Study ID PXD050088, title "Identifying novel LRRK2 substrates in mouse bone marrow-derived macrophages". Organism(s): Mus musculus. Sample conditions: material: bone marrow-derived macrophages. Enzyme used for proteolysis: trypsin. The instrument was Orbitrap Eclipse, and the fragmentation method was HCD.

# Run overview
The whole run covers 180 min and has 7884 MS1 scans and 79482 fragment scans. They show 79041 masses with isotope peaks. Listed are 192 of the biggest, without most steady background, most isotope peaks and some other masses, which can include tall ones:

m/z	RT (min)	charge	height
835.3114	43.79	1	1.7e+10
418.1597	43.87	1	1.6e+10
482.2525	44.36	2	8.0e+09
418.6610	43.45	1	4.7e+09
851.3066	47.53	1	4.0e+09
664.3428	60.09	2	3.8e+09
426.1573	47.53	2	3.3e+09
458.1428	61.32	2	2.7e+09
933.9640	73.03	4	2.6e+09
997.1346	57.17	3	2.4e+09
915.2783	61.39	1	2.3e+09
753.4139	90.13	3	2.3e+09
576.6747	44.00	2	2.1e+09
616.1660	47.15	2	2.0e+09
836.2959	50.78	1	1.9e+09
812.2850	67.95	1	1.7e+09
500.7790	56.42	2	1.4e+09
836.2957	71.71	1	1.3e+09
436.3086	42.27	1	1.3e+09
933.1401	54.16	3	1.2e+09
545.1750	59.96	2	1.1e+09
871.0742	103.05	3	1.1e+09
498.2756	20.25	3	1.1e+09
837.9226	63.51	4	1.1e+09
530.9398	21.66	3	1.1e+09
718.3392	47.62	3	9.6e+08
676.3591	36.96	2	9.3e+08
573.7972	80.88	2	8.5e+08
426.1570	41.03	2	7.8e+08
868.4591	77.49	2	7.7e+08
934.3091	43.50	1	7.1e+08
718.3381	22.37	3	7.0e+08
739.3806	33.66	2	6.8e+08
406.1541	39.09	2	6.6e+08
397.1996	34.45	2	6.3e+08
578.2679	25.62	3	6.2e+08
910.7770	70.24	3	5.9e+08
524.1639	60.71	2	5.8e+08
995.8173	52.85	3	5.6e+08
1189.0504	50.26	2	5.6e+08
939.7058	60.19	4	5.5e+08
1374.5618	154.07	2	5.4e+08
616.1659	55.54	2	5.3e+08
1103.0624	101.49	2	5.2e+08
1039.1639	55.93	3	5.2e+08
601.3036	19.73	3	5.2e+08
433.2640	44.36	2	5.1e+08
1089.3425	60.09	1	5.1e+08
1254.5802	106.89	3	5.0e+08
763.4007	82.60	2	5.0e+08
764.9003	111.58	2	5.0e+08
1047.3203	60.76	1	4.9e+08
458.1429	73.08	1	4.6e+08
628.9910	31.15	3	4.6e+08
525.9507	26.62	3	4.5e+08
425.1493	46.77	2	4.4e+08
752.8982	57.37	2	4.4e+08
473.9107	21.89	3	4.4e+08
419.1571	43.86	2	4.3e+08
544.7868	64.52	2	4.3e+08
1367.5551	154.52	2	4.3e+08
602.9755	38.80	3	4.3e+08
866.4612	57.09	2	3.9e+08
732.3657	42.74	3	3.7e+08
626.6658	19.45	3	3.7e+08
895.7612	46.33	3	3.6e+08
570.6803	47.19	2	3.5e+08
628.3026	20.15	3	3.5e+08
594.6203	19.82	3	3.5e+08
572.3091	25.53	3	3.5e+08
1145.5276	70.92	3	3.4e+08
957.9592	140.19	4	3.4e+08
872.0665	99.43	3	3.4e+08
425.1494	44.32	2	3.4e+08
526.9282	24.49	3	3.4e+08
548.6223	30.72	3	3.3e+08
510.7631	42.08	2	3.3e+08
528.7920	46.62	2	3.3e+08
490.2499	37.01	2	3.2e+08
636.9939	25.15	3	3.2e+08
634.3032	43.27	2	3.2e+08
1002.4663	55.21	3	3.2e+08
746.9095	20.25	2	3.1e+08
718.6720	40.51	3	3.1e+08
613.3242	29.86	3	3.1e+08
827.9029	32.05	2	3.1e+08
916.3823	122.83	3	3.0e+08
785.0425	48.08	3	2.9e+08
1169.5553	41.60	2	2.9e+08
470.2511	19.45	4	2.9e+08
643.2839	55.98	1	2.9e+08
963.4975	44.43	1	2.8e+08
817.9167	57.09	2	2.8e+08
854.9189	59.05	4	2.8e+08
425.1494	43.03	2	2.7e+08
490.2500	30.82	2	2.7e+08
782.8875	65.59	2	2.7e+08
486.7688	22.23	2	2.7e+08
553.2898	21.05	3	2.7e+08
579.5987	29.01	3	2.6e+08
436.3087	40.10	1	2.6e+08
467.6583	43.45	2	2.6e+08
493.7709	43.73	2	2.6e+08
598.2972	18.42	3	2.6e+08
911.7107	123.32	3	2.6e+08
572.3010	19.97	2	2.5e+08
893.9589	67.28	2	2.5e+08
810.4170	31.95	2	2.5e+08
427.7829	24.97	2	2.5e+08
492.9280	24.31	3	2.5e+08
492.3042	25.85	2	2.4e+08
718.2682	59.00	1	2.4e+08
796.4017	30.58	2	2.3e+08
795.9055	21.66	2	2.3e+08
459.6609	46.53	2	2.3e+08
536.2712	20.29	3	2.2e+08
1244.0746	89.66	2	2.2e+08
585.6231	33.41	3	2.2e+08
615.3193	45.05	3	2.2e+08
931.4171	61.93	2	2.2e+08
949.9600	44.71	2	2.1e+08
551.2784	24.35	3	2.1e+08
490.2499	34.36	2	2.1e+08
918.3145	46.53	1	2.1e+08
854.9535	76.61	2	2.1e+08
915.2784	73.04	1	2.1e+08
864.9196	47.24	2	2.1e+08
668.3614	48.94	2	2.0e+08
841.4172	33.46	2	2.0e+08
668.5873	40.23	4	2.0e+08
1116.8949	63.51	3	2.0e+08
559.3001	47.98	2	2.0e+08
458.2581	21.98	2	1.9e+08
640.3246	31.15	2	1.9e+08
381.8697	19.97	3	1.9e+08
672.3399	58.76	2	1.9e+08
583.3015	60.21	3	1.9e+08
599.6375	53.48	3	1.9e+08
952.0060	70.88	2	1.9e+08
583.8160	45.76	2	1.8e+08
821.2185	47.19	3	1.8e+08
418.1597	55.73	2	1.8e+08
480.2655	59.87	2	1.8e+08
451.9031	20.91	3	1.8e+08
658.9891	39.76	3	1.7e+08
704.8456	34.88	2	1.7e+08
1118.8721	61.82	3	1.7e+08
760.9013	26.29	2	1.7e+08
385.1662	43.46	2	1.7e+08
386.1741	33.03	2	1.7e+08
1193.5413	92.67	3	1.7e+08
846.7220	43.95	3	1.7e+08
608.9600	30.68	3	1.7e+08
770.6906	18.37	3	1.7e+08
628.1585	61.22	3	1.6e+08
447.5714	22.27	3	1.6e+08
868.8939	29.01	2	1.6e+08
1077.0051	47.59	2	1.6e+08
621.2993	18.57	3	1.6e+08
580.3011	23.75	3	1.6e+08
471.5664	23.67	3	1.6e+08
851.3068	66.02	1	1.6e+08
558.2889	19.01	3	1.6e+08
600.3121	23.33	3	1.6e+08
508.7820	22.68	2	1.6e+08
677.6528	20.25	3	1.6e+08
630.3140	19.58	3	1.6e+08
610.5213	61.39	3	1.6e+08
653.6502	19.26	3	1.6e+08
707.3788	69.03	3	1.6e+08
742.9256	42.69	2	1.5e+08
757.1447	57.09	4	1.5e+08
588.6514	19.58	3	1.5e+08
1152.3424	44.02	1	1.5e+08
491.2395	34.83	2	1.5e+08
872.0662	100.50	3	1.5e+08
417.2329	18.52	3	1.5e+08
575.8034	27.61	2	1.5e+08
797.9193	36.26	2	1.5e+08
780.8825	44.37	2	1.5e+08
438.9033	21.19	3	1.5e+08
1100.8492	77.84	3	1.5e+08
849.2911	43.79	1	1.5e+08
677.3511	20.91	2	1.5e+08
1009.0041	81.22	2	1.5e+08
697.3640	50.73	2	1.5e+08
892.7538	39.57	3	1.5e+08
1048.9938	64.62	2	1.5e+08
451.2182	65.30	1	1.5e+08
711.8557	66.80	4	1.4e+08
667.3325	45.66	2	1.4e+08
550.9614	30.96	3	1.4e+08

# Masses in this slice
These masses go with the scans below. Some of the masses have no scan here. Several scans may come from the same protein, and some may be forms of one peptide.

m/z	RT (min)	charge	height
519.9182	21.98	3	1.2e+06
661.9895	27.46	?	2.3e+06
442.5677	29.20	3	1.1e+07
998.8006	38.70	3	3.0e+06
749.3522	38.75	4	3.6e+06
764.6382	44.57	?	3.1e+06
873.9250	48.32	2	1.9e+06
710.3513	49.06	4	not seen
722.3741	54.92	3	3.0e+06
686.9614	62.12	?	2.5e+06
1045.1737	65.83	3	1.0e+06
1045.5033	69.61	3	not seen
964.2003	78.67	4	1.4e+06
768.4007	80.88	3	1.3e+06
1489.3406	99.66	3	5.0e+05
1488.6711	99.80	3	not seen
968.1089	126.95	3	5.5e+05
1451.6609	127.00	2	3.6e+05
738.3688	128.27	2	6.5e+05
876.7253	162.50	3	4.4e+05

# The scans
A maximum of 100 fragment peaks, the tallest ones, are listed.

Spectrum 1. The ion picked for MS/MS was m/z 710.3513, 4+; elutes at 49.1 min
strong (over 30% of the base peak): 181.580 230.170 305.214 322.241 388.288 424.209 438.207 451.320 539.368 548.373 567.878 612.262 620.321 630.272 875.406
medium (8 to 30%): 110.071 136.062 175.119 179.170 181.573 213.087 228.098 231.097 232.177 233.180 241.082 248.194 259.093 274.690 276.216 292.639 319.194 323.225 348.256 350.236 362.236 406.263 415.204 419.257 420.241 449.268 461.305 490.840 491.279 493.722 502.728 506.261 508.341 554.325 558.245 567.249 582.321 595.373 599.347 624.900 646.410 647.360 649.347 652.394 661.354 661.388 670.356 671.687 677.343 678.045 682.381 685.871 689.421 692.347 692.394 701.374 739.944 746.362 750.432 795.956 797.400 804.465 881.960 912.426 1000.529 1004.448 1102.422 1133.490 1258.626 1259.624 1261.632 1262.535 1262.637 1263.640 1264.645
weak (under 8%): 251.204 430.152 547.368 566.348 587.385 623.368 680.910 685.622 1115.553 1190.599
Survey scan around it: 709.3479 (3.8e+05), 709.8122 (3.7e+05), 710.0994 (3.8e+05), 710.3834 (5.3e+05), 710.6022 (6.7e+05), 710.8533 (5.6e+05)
Interpretation: [TMTpro]-GEEGS[Phospho]EEEETENGPK[TMTpro]PK[TMTpro] 99%
Protein: RNA polymerase-associated protein CTR9 homolog (Ctr9, Q62018)
Assignments:
y2 548.373
intact tag 305.214
y1 451.320
y4++ 539.368
y5++ 567.878
b6-H3PO4 875.406
b3 620.321
b2 491.279
b7-H3PO4 1004.448
y6++ 624.900
y8++ 739.944
b4 677.343
y7++ 689.421
b5-H3PO4 746.362
y2++ 274.690
b8-H3PO4 1133.490
y9++ 804.465
a4 649.347
b9-H3PO4 1262.535
y9-NH3++ 795.956
b1 362.236
b7 1102.422
y3++ 490.840
y7-NH3++ 680.910
internal GPK[TMTpro] 587.385

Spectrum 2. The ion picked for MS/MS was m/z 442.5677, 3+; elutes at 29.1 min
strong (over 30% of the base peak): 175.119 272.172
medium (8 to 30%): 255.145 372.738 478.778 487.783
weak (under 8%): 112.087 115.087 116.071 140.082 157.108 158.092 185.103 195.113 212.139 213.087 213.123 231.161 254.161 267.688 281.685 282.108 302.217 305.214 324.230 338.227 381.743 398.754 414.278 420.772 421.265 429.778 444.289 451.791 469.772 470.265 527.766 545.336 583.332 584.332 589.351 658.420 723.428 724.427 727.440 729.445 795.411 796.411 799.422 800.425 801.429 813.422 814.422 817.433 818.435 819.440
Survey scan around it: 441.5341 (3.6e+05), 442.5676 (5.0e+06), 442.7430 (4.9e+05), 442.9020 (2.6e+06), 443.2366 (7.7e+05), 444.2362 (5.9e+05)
Interpretation: [TMTpro]-RTLS[Phospho]PDPR 99%
Protein: Poly(A)-specific ribonuclease PARN (Parn, Q8VDG3)
Assignments:
y2 272.172
y1 175.119
b6-H3PO4++ 478.778
b4-H3PO4++ 372.738
y2-NH3 255.145
y2-H2O 254.161
y1-NH3 158.092
b2-NH3 545.336
b2++ 281.685
b1++ 231.161
b3++ 338.227
b6++ 527.766
intact tag 305.214
b5-H3PO4++ 421.265
immonium R-NH3 112.087
b3-NH3 658.420
internal PD 213.087
y1-H2O 157.108

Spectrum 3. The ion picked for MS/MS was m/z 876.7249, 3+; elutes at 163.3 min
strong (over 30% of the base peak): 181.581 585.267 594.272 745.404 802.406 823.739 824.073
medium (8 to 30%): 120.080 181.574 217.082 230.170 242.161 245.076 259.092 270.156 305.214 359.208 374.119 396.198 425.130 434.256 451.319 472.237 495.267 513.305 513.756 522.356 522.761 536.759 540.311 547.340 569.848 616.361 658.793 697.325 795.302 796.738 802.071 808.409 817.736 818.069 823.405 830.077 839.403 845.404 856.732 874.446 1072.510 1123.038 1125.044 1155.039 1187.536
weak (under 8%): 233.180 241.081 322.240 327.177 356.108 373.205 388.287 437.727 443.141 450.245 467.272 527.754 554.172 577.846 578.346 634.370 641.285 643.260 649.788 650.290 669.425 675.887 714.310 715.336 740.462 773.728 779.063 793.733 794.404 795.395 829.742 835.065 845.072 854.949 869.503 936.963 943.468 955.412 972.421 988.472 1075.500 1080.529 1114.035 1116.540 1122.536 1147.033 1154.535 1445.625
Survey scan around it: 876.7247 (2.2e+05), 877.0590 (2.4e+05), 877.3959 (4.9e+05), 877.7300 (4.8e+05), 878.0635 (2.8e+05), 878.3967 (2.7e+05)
Interpretation: unknown

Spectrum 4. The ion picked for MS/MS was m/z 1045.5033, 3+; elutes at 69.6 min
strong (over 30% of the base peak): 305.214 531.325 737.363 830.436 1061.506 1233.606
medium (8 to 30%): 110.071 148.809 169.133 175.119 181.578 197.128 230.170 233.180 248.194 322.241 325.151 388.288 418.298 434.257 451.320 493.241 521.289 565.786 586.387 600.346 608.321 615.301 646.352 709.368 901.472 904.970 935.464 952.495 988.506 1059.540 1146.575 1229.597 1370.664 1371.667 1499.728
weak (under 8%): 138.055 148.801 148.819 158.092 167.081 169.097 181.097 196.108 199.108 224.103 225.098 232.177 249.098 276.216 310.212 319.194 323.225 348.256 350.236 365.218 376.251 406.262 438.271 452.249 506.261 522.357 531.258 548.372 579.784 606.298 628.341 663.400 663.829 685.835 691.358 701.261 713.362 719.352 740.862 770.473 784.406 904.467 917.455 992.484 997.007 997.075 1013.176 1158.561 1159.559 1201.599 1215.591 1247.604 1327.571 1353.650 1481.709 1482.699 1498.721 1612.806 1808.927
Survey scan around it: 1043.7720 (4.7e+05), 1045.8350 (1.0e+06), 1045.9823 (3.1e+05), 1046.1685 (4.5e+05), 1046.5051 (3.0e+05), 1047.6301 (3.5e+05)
Interpretation: [TMTpro]-ESSEPTGSPAPVIQHS[Phospho]SASAPSN[Deamidated]GLSVR 90%
Protein: Cyclic AMP-dependent transcription factor ATF-7 (Atf7, Q3TZR9)
Assignments:
y5 531.325
b4 737.363
intact tag 305.214
b8-H2O 1061.506
y8 830.436
y1 175.119
b1 434.257
y12 1146.575
internal PV 197.128
immonium H 110.071
y10 988.506
internal PV-CO 169.133
b6 935.464
y11 1059.540
b10-H2O 1229.597
y9 901.472
b3 608.321
y6 646.352
a4 709.368
b2 521.289
b4-H2O 719.352
internal PVIQ 438.271
a1 406.262
b7 992.484
b6-H2O 917.455
internal PVI 310.212
b10 1247.604
b9-H2O iso1 1159.559
y6-H2O 628.341
b9-H2O 1158.561
y13-H3PO4 1215.591
internal PA 169.097
internal PAPV 365.218
y1-NH3 158.092
internal PT-H2O 181.097
y15-H3PO4++ 740.862
internal PT 199.108

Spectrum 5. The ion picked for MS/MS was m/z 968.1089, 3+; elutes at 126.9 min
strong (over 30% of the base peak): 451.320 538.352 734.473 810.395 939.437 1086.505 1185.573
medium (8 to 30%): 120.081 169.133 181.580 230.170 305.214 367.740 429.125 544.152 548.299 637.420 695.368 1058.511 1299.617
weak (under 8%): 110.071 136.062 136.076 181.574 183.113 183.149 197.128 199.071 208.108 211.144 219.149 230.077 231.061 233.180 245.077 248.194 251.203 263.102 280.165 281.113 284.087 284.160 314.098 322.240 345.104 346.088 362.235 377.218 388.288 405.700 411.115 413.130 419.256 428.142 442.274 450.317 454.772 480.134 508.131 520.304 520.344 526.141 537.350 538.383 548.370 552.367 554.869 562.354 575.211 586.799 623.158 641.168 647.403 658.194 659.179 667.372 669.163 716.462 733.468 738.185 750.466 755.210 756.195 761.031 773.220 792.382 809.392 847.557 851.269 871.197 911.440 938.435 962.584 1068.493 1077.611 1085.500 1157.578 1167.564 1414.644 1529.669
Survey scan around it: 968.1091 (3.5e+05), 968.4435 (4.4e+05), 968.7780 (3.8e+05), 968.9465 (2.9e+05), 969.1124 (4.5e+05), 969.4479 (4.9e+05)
Interpretation: [TMTpro]-GGEFDEFVNDDT[Phospho]DDDLPVSK[TMTpro] 99%
Protein: RNA polymerase-associated protein CTR9 homolog (Ctr9, Q62018)
Assignments:
y4 734.473
y2 538.352
b6 939.437
b7 1086.505
b5 810.395
b8 1185.573
y1 451.320
b3 548.299
internal PV-CO 169.133
immonium F 120.081
y3 637.420
a7 1058.511
b4 695.368
intact tag 305.214
y4++ 367.740
b9 1299.617
a8 1157.578
y5 847.557
internal PV 197.128
a6 911.440
internal DE 245.077
b10 1414.644
b1 362.235
y4-H2O 716.462
b7-H2O 1068.493
b2 419.256
internal ND 230.077
b11 1529.669
a3 520.304
b8-H2O 1167.564
internal NDD 345.104
a4 667.372
internal FD 263.102
y7 1077.611
internal PVS 284.160
y6 962.584
internal DDD 346.088
internal LP 211.144
internal DD 231.061
y2-H2O 520.344
internal LP-CO 183.149
b5-H2O 792.382

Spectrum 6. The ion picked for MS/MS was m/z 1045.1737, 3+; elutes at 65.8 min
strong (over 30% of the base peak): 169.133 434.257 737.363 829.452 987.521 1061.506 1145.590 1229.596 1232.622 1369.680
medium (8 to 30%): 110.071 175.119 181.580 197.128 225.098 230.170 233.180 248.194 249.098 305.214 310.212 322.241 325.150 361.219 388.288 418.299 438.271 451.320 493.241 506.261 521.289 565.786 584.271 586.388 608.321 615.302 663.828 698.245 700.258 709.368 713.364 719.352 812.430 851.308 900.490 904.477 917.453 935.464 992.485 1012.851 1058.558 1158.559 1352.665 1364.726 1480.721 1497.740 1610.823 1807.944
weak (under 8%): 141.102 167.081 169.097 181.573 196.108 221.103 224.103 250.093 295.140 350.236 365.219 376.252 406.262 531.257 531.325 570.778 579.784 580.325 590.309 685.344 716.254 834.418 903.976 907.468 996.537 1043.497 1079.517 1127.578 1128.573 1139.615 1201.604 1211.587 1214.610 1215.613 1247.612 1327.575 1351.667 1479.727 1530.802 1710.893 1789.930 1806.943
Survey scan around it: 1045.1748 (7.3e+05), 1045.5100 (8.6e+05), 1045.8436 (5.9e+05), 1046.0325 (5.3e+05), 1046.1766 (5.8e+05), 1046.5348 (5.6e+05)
Relative to scan 4, this peptide measures about 0.99 Da lighter. Shared peaks include that scan's b1, b2, b3, b4, b6, b7, y1 and y5. Shifted by that mass: that scan's y8 to 829.452, y9 to 900.490, y10 to 987.521, y11 to 1058.558, y12 to 1145.590.
Interpretation: [TMTpro]-ESSEPTGS[Phospho]PAPVIQHSSASAPSNGLSVR 99%
Protein: Cyclic AMP-dependent transcription factor ATF-7 (Atf7, Q3TZR9)
Assignments:
b4 737.363
y13 1232.622
y8 829.452
b8-H3PO4 1061.506
y12 1145.590
y14 1369.680
internal PV-CO 169.133
y10 987.521
b10-H3PO4 1229.596
b1 434.257
internal PV 197.128
intact tag 305.214
y15 1497.740
immonium H 110.071
y11 1058.558
y9 900.490
y1 175.119
b6 935.464
a4 709.368
b3 608.321
internal PVIQ 438.271
y16 1610.823
b2 521.289
y18 iso1 1807.944
internal PVI 310.212
b9-H3PO4 1158.559
b4-H2O 719.352
y15-NH3 1480.721
y18++ iso1 904.477
b7 992.485
y3 361.219
internal HS 225.098
y14-NH3 1352.665
b6-H2O 917.453
y8-NH3 812.430
y13-H2O iso1 1215.613
y5 531.325
y18 1806.943
y18++ 903.976
a1 406.262
y14++ 685.344
internal PAPV 365.219
b10 1327.575
y12-NH3 1128.573
y13-H2O 1214.610
y12-H2O 1127.578
b3-H2O 590.309
internal PA 169.097
y18-NH3 1789.930
y14-H2O 1351.667
y15-H2O 1479.727
internal PA-CO 141.102
a3 580.325
b5 834.418
a6 907.468

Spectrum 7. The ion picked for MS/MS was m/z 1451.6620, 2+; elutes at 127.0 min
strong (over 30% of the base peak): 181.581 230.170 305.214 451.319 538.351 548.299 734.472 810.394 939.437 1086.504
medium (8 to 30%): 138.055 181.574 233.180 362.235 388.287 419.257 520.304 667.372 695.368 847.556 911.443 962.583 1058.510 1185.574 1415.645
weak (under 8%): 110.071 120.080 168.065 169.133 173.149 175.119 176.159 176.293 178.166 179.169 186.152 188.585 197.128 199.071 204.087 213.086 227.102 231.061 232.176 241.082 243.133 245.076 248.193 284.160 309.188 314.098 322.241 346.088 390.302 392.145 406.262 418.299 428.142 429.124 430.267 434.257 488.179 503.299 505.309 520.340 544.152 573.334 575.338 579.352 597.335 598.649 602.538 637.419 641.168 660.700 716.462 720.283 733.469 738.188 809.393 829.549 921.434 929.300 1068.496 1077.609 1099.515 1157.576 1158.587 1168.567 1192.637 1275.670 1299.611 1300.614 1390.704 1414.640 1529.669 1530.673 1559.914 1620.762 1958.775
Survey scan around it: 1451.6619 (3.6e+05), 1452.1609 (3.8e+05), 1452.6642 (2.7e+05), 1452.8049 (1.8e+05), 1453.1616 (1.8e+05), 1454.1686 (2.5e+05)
Same neutral mass as scan 5, in a different charge state and at about the same time. Shared peaks include scan 5's b11, y1, y2, y3, y4, y5, y6 and y7.
Interpretation: [TMTpro]-GGEFDEFVNDDT[Phospho]DDDLPVSK[TMTpro] 99%
Protein: RNA polymerase-associated protein CTR9 homolog (Ctr9, Q62018)
Assignments:
y4 734.472
y2 538.351
b5 810.394
y1 451.319
b6 939.437
b7 1086.504
intact tag 305.214
b3 548.299
y5 847.556
b8 1185.574
b1 362.235
a7 1058.510
a3 520.304
b4 695.368
b2 419.257
y6 962.583
a4 667.372
a6 911.443
y4-H2O 716.462
y3 637.419
immonium F 120.080
y7 1077.609
b10 1414.640
b11 iso1 1530.673
y2-H2O 520.340
internal PV 197.128
y8 1192.637
a8 iso1 1158.587
b11 1529.669
internal PV-CO 169.133
internal DE 245.076
a8 1157.576
b7-H2O 1068.496
internal PVS 284.160
y10-H3PO4 1390.704
y9-H3PO4 1275.670
b9 1299.611
internal EFD 392.145
b6-H2O 921.434
y5-H2O 829.549
internal DD 231.061
internal DDD 346.088

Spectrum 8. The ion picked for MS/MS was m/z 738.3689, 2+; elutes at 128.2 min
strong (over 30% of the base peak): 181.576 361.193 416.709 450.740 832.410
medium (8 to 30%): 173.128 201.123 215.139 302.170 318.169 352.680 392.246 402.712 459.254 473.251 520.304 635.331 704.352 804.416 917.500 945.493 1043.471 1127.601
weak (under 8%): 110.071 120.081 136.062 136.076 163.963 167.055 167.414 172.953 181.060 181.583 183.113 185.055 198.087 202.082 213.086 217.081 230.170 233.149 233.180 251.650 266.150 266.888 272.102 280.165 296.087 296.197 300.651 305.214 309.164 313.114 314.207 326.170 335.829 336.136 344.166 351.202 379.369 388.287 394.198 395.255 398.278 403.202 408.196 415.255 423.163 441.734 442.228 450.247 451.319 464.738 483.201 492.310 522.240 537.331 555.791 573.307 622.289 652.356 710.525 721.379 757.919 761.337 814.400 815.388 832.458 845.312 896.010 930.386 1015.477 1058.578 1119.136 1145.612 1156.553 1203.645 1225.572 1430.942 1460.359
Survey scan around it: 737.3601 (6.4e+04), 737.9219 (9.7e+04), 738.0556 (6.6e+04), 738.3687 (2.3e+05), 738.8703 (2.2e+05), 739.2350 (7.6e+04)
Interpretation: [TMTpro]-SQDS[Phospho]QILSLT 99%
Protein: G-protein coupled receptor 35 (Gpr35, Q9ES90)
Assignments:
b5-H3PO4 832.410
b4-H3PO4 704.352
b3 635.331
b2 520.304
b6-H3PO4 945.493
b6 1043.471
b1 392.246
y3-H2O 302.170
y2-H2O 215.139
b5 930.386
intact tag 305.214
internal ILS-H2O 296.197
b7-H3PO4 1058.578
y2 233.149
a6 1015.477
b8-H2O 1225.572
b8-H3PO4 1145.612
b7 1156.553
y4-H2O 415.255
a2 492.310
internal ILS 314.207

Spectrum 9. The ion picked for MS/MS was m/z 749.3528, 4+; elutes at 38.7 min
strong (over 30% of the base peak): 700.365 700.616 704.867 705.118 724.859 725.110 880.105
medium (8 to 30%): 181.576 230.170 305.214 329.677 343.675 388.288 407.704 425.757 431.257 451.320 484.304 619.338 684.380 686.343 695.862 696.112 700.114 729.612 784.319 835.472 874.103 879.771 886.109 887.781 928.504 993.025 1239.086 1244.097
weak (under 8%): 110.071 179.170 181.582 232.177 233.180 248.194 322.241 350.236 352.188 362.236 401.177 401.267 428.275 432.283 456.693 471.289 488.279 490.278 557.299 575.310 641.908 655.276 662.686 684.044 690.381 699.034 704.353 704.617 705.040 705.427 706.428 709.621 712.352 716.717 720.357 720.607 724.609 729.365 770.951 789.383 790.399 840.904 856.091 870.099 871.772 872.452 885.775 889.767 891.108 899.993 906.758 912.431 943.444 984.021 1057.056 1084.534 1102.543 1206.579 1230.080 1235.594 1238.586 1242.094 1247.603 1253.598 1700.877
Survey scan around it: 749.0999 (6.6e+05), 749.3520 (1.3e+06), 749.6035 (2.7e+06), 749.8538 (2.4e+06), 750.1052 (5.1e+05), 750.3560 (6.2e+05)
Interpretation: [TMTpro]-GS[Phospho]GS[Phospho]EQEGEEEEGGERK[TMTpro]K[TMTpro] 99%
Protein: RNA polymerase-associated protein CTR9 homolog (Ctr9, Q62018)
Assignments:
precursor-H3PO4++++ 724.859
precursor-H3PO4++++ iso1 725.110
y11++ 928.504
intact tag 305.214
y12++ 993.025
y1 451.320
y11+++ 619.338
y9++ 835.472
b5-H3PO4 784.319
b2-H3PO4 431.257
y6++ 641.908
y8++ 770.951
y7++ 706.428
y6+++ 428.275
b3-H3PO4 488.279
b1 362.236
y12-H2O++ 984.021
y13+++ 705.040
b4-H3PO4 655.276
y7+++ 471.289
y10++ 899.993
y13++ 1057.056

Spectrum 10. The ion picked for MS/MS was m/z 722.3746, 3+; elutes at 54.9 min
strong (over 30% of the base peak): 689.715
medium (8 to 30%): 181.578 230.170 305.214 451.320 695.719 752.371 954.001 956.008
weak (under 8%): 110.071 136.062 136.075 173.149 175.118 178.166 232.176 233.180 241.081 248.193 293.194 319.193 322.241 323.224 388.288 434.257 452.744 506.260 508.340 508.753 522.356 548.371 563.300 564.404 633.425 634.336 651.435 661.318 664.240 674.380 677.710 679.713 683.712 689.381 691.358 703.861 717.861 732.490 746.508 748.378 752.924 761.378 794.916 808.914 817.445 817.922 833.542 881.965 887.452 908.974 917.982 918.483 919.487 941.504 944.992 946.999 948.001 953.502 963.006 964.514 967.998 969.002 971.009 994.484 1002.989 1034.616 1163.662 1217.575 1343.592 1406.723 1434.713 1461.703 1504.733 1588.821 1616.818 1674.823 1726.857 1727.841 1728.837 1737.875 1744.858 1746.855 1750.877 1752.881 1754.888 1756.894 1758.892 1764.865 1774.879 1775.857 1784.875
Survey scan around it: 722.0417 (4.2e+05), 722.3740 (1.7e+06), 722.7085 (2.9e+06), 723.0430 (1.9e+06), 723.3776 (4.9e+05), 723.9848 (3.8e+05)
Interpretation: [TMTpro]-EEAGGREGGSSLS[Phospho]IK[TMTpro] 98%
Protein: Insulin receptor (Insr, P15208)
Assignments:
precursor-H3PO4+++ 689.715
y1 451.320
b13-H3PO4++ 752.371
intact tag 305.214
y2 564.404
b1 434.257
y3-H3PO4 633.425
b2 563.300
y14-H3PO4++ 817.445
b3 634.336
y13-H3PO4++ 752.924
b14-H3PO4++ 808.914
y5-H3PO4 833.542
b6-NH3 887.452
b12++ 717.861
b11++ 661.318
b6++ 452.744
y4-H3PO4 746.508
b12 1434.713
b14-H3PO4 1616.818
y9-H3PO4 1163.662
b5 748.378
b4 691.358
b7-NH3++ 508.753
a12 1406.723
y8-H3PO4 1034.616
b10-NH3 1217.575

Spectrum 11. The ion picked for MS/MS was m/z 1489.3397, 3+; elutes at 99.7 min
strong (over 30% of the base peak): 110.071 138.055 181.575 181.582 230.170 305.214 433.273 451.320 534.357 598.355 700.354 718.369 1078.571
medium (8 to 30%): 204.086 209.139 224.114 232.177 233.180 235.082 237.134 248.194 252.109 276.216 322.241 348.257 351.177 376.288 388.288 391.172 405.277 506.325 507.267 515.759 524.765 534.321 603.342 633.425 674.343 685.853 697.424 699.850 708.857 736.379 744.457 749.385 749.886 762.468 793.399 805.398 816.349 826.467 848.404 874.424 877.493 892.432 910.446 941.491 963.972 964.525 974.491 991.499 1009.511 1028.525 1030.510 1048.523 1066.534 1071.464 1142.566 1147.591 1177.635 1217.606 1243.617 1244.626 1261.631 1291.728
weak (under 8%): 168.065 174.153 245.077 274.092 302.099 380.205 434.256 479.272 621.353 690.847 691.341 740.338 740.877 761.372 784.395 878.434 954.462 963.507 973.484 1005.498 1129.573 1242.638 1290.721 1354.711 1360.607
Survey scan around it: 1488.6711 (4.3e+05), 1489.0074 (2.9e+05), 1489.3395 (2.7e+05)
Interpretation: [TMTpro]-QTSDS[Phospho]SVGVNHVSSTTSLGEDYEDDDLVNSDEVM[Oxidation]K[TMTpro] via the M+2 peak 80% / [TMTpro]-QTSDSS[Phospho]VGVNHVSSTTSLGEDYEDDDLVNSDEVM[Oxidation]K[TMTpro] via the M+2 peak 15% / [TMTpro]-QTS[Phospho]DSSVGVNHVSSTTSLGEDYEDDDLVNSDEVM[Oxidation]K[TMTpro] via the M+2 peak 5%
The doubt is over which residue is modified.
Protein: Atlastin-2 (Atl2, Q6PA06)
Assignments for the leading candidate:
y1 451.320
b1 433.273
y2-CH4SO 534.357
immonium H 110.071
intact tag 305.214
y7-CH4SO 1078.571
b11-H3PO4++ iso1 700.354
b4-H2O 718.369
y2 598.355
y3-CH4SO 633.425
b11-H3PO4++ 699.850
b10-H3PO4 1261.631
y4-CH4SO 762.468
y6-CH4SO 964.525
b8-H3PO4 1048.523
b6-H3PO4 892.432
b3-H2O 603.342
b2 534.321
y6 1028.525
a1 405.277
b4 736.379
b7-H3PO4 991.499
y8-CH4SO 1177.635
b9-H3PO4 1147.591
y7 1142.566
y4 826.467
a2 506.325
internal VNH 351.177
y5-CH4SO 877.493
b5-H3PO4 805.398
y3 697.424
b12-H3PO4++ iso1 749.886
y9-CH4SO iso1 1291.728
b7-H2O 1071.464
b12-H3PO4++ 749.385
y5 941.491
b3 621.353
internal GED 302.099
y9 1354.711
y9-CH4SO 1290.721

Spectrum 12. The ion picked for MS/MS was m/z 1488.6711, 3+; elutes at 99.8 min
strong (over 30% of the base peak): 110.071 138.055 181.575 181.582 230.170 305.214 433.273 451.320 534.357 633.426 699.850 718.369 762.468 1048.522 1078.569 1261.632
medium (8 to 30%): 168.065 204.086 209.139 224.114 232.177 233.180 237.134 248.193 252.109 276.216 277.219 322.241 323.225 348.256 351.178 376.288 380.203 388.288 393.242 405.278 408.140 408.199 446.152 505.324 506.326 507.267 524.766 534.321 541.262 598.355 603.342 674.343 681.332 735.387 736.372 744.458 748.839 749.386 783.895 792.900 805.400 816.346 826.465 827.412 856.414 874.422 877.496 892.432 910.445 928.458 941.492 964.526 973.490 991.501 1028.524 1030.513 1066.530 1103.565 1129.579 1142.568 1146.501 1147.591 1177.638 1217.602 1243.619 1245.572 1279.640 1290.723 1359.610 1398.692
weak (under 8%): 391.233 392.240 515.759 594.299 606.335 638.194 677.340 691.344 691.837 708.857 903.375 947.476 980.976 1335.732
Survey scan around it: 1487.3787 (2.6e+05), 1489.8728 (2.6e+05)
Interpretation: [TMTpro]-QTS[Phospho]DSSVGVNHVSSTTSLGEDYEDDDLVNSDEVM[Oxidation]K[TMTpro] 90% / [TMTpro]-QTSDS[Phospho]SVGVNHVSSTTSLGEDYEDDDLVNSDEVM[Oxidation]K[TMTpro] 5%
The doubt is over which residue is modified.
Protein: Atlastin-2 (Atl2, Q6PA06)
Assignments for the leading candidate:
y1 451.320
b1 433.273
y2-CH4SO 534.357
intact tag 305.214
y7-CH4SO 1078.569
immonium H 110.071
b11-H3PO4++ 699.850
b4-H3PO4 718.369
b10-H3PO4 1261.632
y4-CH4SO 762.468
y3-CH4SO 633.426
b8-H3PO4 1048.522
y2 598.355
b7-H3PO4 991.501
y6-CH4SO 964.526
y7 1142.568
b10 1359.610
b9-H3PO4 1147.591
y6 1028.524
a2 506.326
b2 534.321
a1 405.278
y5-CH4SO 877.496
b6-H3PO4 892.432
b12-H3PO4++ 749.386
internal NH 252.109
y8-CH4SO 1177.638
b11++ 748.839
b4 816.346
b3-H3PO4 603.342
y4 826.465
internal NH-CO 224.114
y9-CH4SO 1290.723
internal VNH 351.178
internal EDY 408.140
internal GVNH 408.199
internal NSDE 446.152
b8 1146.501
b5-H3PO4 805.400
internal HV 237.134
b9 1245.572
internal HV-CO 209.139
y5 941.492
b11-H3PO4 1398.692
b17-H3PO4++ 980.976
b5 903.375

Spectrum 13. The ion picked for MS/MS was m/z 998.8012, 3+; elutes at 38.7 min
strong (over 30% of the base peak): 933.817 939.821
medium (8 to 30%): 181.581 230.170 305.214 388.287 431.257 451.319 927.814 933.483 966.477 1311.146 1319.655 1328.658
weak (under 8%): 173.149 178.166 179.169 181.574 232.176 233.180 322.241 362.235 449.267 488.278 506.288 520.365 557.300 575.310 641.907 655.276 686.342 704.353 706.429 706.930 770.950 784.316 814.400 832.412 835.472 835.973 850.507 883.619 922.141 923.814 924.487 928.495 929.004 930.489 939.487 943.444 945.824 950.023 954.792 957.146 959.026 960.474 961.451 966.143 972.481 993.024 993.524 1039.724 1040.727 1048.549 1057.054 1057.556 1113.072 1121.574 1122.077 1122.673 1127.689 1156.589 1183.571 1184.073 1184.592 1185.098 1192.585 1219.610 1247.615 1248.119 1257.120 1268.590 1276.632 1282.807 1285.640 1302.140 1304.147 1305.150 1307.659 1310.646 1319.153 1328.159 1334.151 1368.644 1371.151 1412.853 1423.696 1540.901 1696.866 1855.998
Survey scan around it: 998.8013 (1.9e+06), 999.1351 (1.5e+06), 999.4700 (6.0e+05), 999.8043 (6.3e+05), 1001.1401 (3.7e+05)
Same neutral mass as scan 9, at another charge and at about the same time. The peaks in common include that scan's y1, y6++, y7++, y8++, y9++, y11++, y12++ and y13++.
Interpretation: [TMTpro]-GS[Phospho]GS[Phospho]EQEGEEEEGGERK[TMTpro]K[TMTpro] 99%
Protein: RNA polymerase-associated protein CTR9 homolog (Ctr9, Q62018)
Assignments:
intact tag 305.214
b2-H3PO4 431.257
y1 451.319
b1 362.235
y11++ iso1 929.004
y6++ 641.907
y16-H3PO4++ iso1 1185.098
precursor-H3PO4+++ 966.143
y11++ 928.495
y6 1282.807
y9++ iso1 835.973
y14++ iso1 1122.077
y13++ iso1 1057.556
y7++ iso1 706.930
y7++ 706.429
b3-H3PO4 488.278
y16-H3PO4++ 1184.592
y3++ 520.365
y9++ 835.472
y12++ iso1 993.524
y8++ 770.950
b4-H3PO4 655.276
y13-NH3++ 1048.549
y8 1540.901
y13++ 1057.054
b5-H3PO4 784.316
y12++ 993.024
y2 883.619
y11 1855.998
y14++ 1121.574
y3 iso1 1040.727
y3 1039.724

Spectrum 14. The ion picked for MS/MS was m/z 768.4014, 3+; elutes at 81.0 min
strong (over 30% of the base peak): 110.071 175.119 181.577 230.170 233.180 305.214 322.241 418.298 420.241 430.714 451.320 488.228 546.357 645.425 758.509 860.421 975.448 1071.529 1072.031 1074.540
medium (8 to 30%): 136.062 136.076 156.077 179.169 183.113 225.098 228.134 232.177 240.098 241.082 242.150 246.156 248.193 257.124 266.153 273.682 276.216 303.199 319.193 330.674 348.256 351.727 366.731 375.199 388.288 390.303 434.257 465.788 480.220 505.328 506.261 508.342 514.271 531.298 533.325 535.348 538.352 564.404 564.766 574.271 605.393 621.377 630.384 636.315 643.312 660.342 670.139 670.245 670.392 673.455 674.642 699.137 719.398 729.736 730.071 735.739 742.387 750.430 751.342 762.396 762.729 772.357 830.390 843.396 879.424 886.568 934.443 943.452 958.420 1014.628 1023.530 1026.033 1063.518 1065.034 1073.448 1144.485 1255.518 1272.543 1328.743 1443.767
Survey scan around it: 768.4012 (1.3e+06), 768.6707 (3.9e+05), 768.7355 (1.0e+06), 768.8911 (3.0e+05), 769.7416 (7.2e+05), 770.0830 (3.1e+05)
Interpretation: [TMTpro]-IQVLQQQADDAEERAER 99%
Protein: Isoform 2 of Tropomyosin alpha-3 chain (Tpm3, P21107-2) (or a close relative)
Assignments:
y7++ 430.714
b3 645.425
b2 546.357
intact tag 305.214
y1 175.119
y8++ 488.228
b1 418.298
b4 758.509
y7 860.421
y8 975.448
y5++ 330.674
y10-NH3 1144.485
y7-NH3 843.396
a1 390.303
y16++ 943.452
b16++ 1065.034
b5 886.568
precursor-NH3+++ 762.729
y9-NH3 1073.448
y3 375.199
y11-NH3 1272.543
y15++ 879.424
y5 660.342
b10 1443.767
b9 1328.743
y4++ 266.153
y8-NH3 958.420
y4-NH3 514.271
y4 531.298
y5-NH3 643.312
y6-NH3 772.357
y16-H2O++ 934.443
b6 1014.628
precursor-H2O+++ 762.396

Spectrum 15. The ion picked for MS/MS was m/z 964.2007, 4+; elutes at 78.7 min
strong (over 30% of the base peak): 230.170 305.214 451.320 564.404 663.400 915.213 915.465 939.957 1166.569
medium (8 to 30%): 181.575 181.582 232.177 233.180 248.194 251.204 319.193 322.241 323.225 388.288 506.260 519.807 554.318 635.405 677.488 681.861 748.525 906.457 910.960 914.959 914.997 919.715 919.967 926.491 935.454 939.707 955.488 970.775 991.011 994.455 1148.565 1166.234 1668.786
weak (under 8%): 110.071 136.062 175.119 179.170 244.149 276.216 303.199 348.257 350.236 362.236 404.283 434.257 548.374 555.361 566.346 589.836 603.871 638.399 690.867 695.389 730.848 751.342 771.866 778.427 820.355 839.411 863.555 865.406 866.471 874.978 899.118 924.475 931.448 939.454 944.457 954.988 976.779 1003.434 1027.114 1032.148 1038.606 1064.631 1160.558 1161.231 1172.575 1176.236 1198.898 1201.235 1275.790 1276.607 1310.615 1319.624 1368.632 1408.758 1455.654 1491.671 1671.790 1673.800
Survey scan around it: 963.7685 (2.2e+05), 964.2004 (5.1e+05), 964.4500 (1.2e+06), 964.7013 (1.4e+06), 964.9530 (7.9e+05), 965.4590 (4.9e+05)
Interpretation: [TMTpro]-GK[TMTpro]EDS[Phospho]AS[Phospho]DAEDESRAESQENSDALLK[TMTpro] 98%
Protein: Cell division cycle-associated 7-like protein (Cdca7l, Q922M5)
Assignments:
y1 451.320
intact tag 305.214
y2 564.404
precursor-H3PO4++++ iso1 939.957
precursor-H3PO4++++ 939.707
y4 748.525
b4++ 519.807
y18++ 1148.565
y15++ 991.011
y3 677.488
b5-H3PO4++ 554.318
y14++ 926.491
b8-H3PO4++ 730.848
b6-H3PO4++ 589.836
b1 362.236
y10 1408.758
y7 1064.631
b4 1038.606
y5 863.555

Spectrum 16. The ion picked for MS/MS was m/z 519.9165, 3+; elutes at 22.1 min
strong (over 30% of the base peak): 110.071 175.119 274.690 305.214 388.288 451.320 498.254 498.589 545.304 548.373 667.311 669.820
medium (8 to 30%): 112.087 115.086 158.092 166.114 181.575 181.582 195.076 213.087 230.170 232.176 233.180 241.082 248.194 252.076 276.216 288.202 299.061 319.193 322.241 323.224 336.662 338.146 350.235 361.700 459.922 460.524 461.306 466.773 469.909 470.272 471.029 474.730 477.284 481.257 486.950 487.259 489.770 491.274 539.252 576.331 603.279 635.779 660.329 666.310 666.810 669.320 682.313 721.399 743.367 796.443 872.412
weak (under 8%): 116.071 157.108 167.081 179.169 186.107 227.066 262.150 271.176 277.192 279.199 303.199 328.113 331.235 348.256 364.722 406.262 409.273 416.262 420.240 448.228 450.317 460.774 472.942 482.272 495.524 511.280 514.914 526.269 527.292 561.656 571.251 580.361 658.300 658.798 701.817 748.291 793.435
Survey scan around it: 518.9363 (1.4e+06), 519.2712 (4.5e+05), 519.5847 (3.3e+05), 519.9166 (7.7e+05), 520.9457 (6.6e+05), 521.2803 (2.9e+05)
Interpretation: [TMTpro]-C[Carbamidomethyl]REM[Oxidation]DEQIR via the M+1 peak 50% / other 50%
Protein: Isoform 2 of Tropomyosin alpha-3 chain (Tpm3, P21107-2) (or a close relative), if the peptide is right
Assignments:
precursor-CH4SO+++ iso1 498.589
y1 175.119
precursor-CH4SO+++ 498.254
intact tag 305.214
y4 545.304
y1-NH3 158.092
immonium R-NH3 112.087
y5 660.329
y6-CH4SO 743.367
y7-CH4SO 872.412
y2 288.202
y1-H2O 157.108
b6++ 571.251
y3 416.262
y4-H2O 527.292
y2-NH3 271.176

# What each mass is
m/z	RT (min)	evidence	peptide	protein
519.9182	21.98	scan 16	[TMTpro]-C[Carbamidomethyl]REM[Oxidation]DEQIR via the M+1 peak (uncertain)	Tpm3 (or a close relative), if the peptide is right
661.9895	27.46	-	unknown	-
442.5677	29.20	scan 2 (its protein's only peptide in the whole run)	[TMTpro]-RTLS[Phospho]PDPR	Parn (rests on one peptide)
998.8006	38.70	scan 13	[TMTpro]-GS[Phospho]GS[Phospho]EQEGEEEEGGERK[TMTpro]K[TMTpro]	Ctr9
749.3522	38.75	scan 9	[TMTpro]-GS[Phospho]GS[Phospho]EQEGEEEEGGERK[TMTpro]K[TMTpro]	Ctr9
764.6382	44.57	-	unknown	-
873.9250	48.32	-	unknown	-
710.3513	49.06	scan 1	[TMTpro]-GEEGS[Phospho]EEEETENGPK[TMTpro]PK[TMTpro]	Ctr9
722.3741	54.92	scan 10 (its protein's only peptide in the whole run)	[TMTpro]-EEAGGREGGSSLS[Phospho]IK[TMTpro]	Insr (rests on one peptide)
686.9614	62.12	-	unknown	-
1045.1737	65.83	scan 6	[TMTpro]-ESSEPTGS[Phospho]PAPVIQHSSASAPSNGLSVR	Atf7
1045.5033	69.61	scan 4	[TMTpro]-ESSEPTGSPAPVIQHS[Phospho]SASAPSN[Deamidated]GLSVR	Atf7
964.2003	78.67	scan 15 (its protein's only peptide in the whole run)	[TMTpro]-GK[TMTpro]EDS[Phospho]AS[Phospho]DAEDESRAESQENSDALLK[TMTpro]	Cdca7l (rests on one peptide)
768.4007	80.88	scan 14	[TMTpro]-IQVLQQQADDAEERAER	Tpm3 (or a close relative)
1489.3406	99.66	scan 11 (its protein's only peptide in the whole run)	[TMTpro]-QTSDS[Phospho]SVGVNHVSSTTSLGEDYEDDDLVNSDEVM[Oxidation]K[TMTpro] via the M+2 peak (site uncertain)	Atl2 (rests on one peptide)
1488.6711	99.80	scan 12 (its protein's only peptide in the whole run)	[TMTpro]-QTS[Phospho]DSSVGVNHVSSTTSLGEDYEDDDLVNSDEVM[Oxidation]K[TMTpro] (site uncertain)	Atl2 (rests on one peptide)
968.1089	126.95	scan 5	[TMTpro]-GGEFDEFVNDDT[Phospho]DDDLPVSK[TMTpro]	Ctr9
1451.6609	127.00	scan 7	[TMTpro]-GGEFDEFVNDDT[Phospho]DDDLPVSK[TMTpro]	Ctr9
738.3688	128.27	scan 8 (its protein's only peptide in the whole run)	[TMTpro]-SQDS[Phospho]QILSLT	Gpr35 (rests on one peptide)
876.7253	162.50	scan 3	unknown	-

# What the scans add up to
- Scans 1, 5, 7, 9 and 13: 3 peptides of RNA polymerase-associated protein CTR9 homolog (Ctr9, Q62018). These scans cover residues 914-933, 940-957 and 966-982 of its 1173 residues.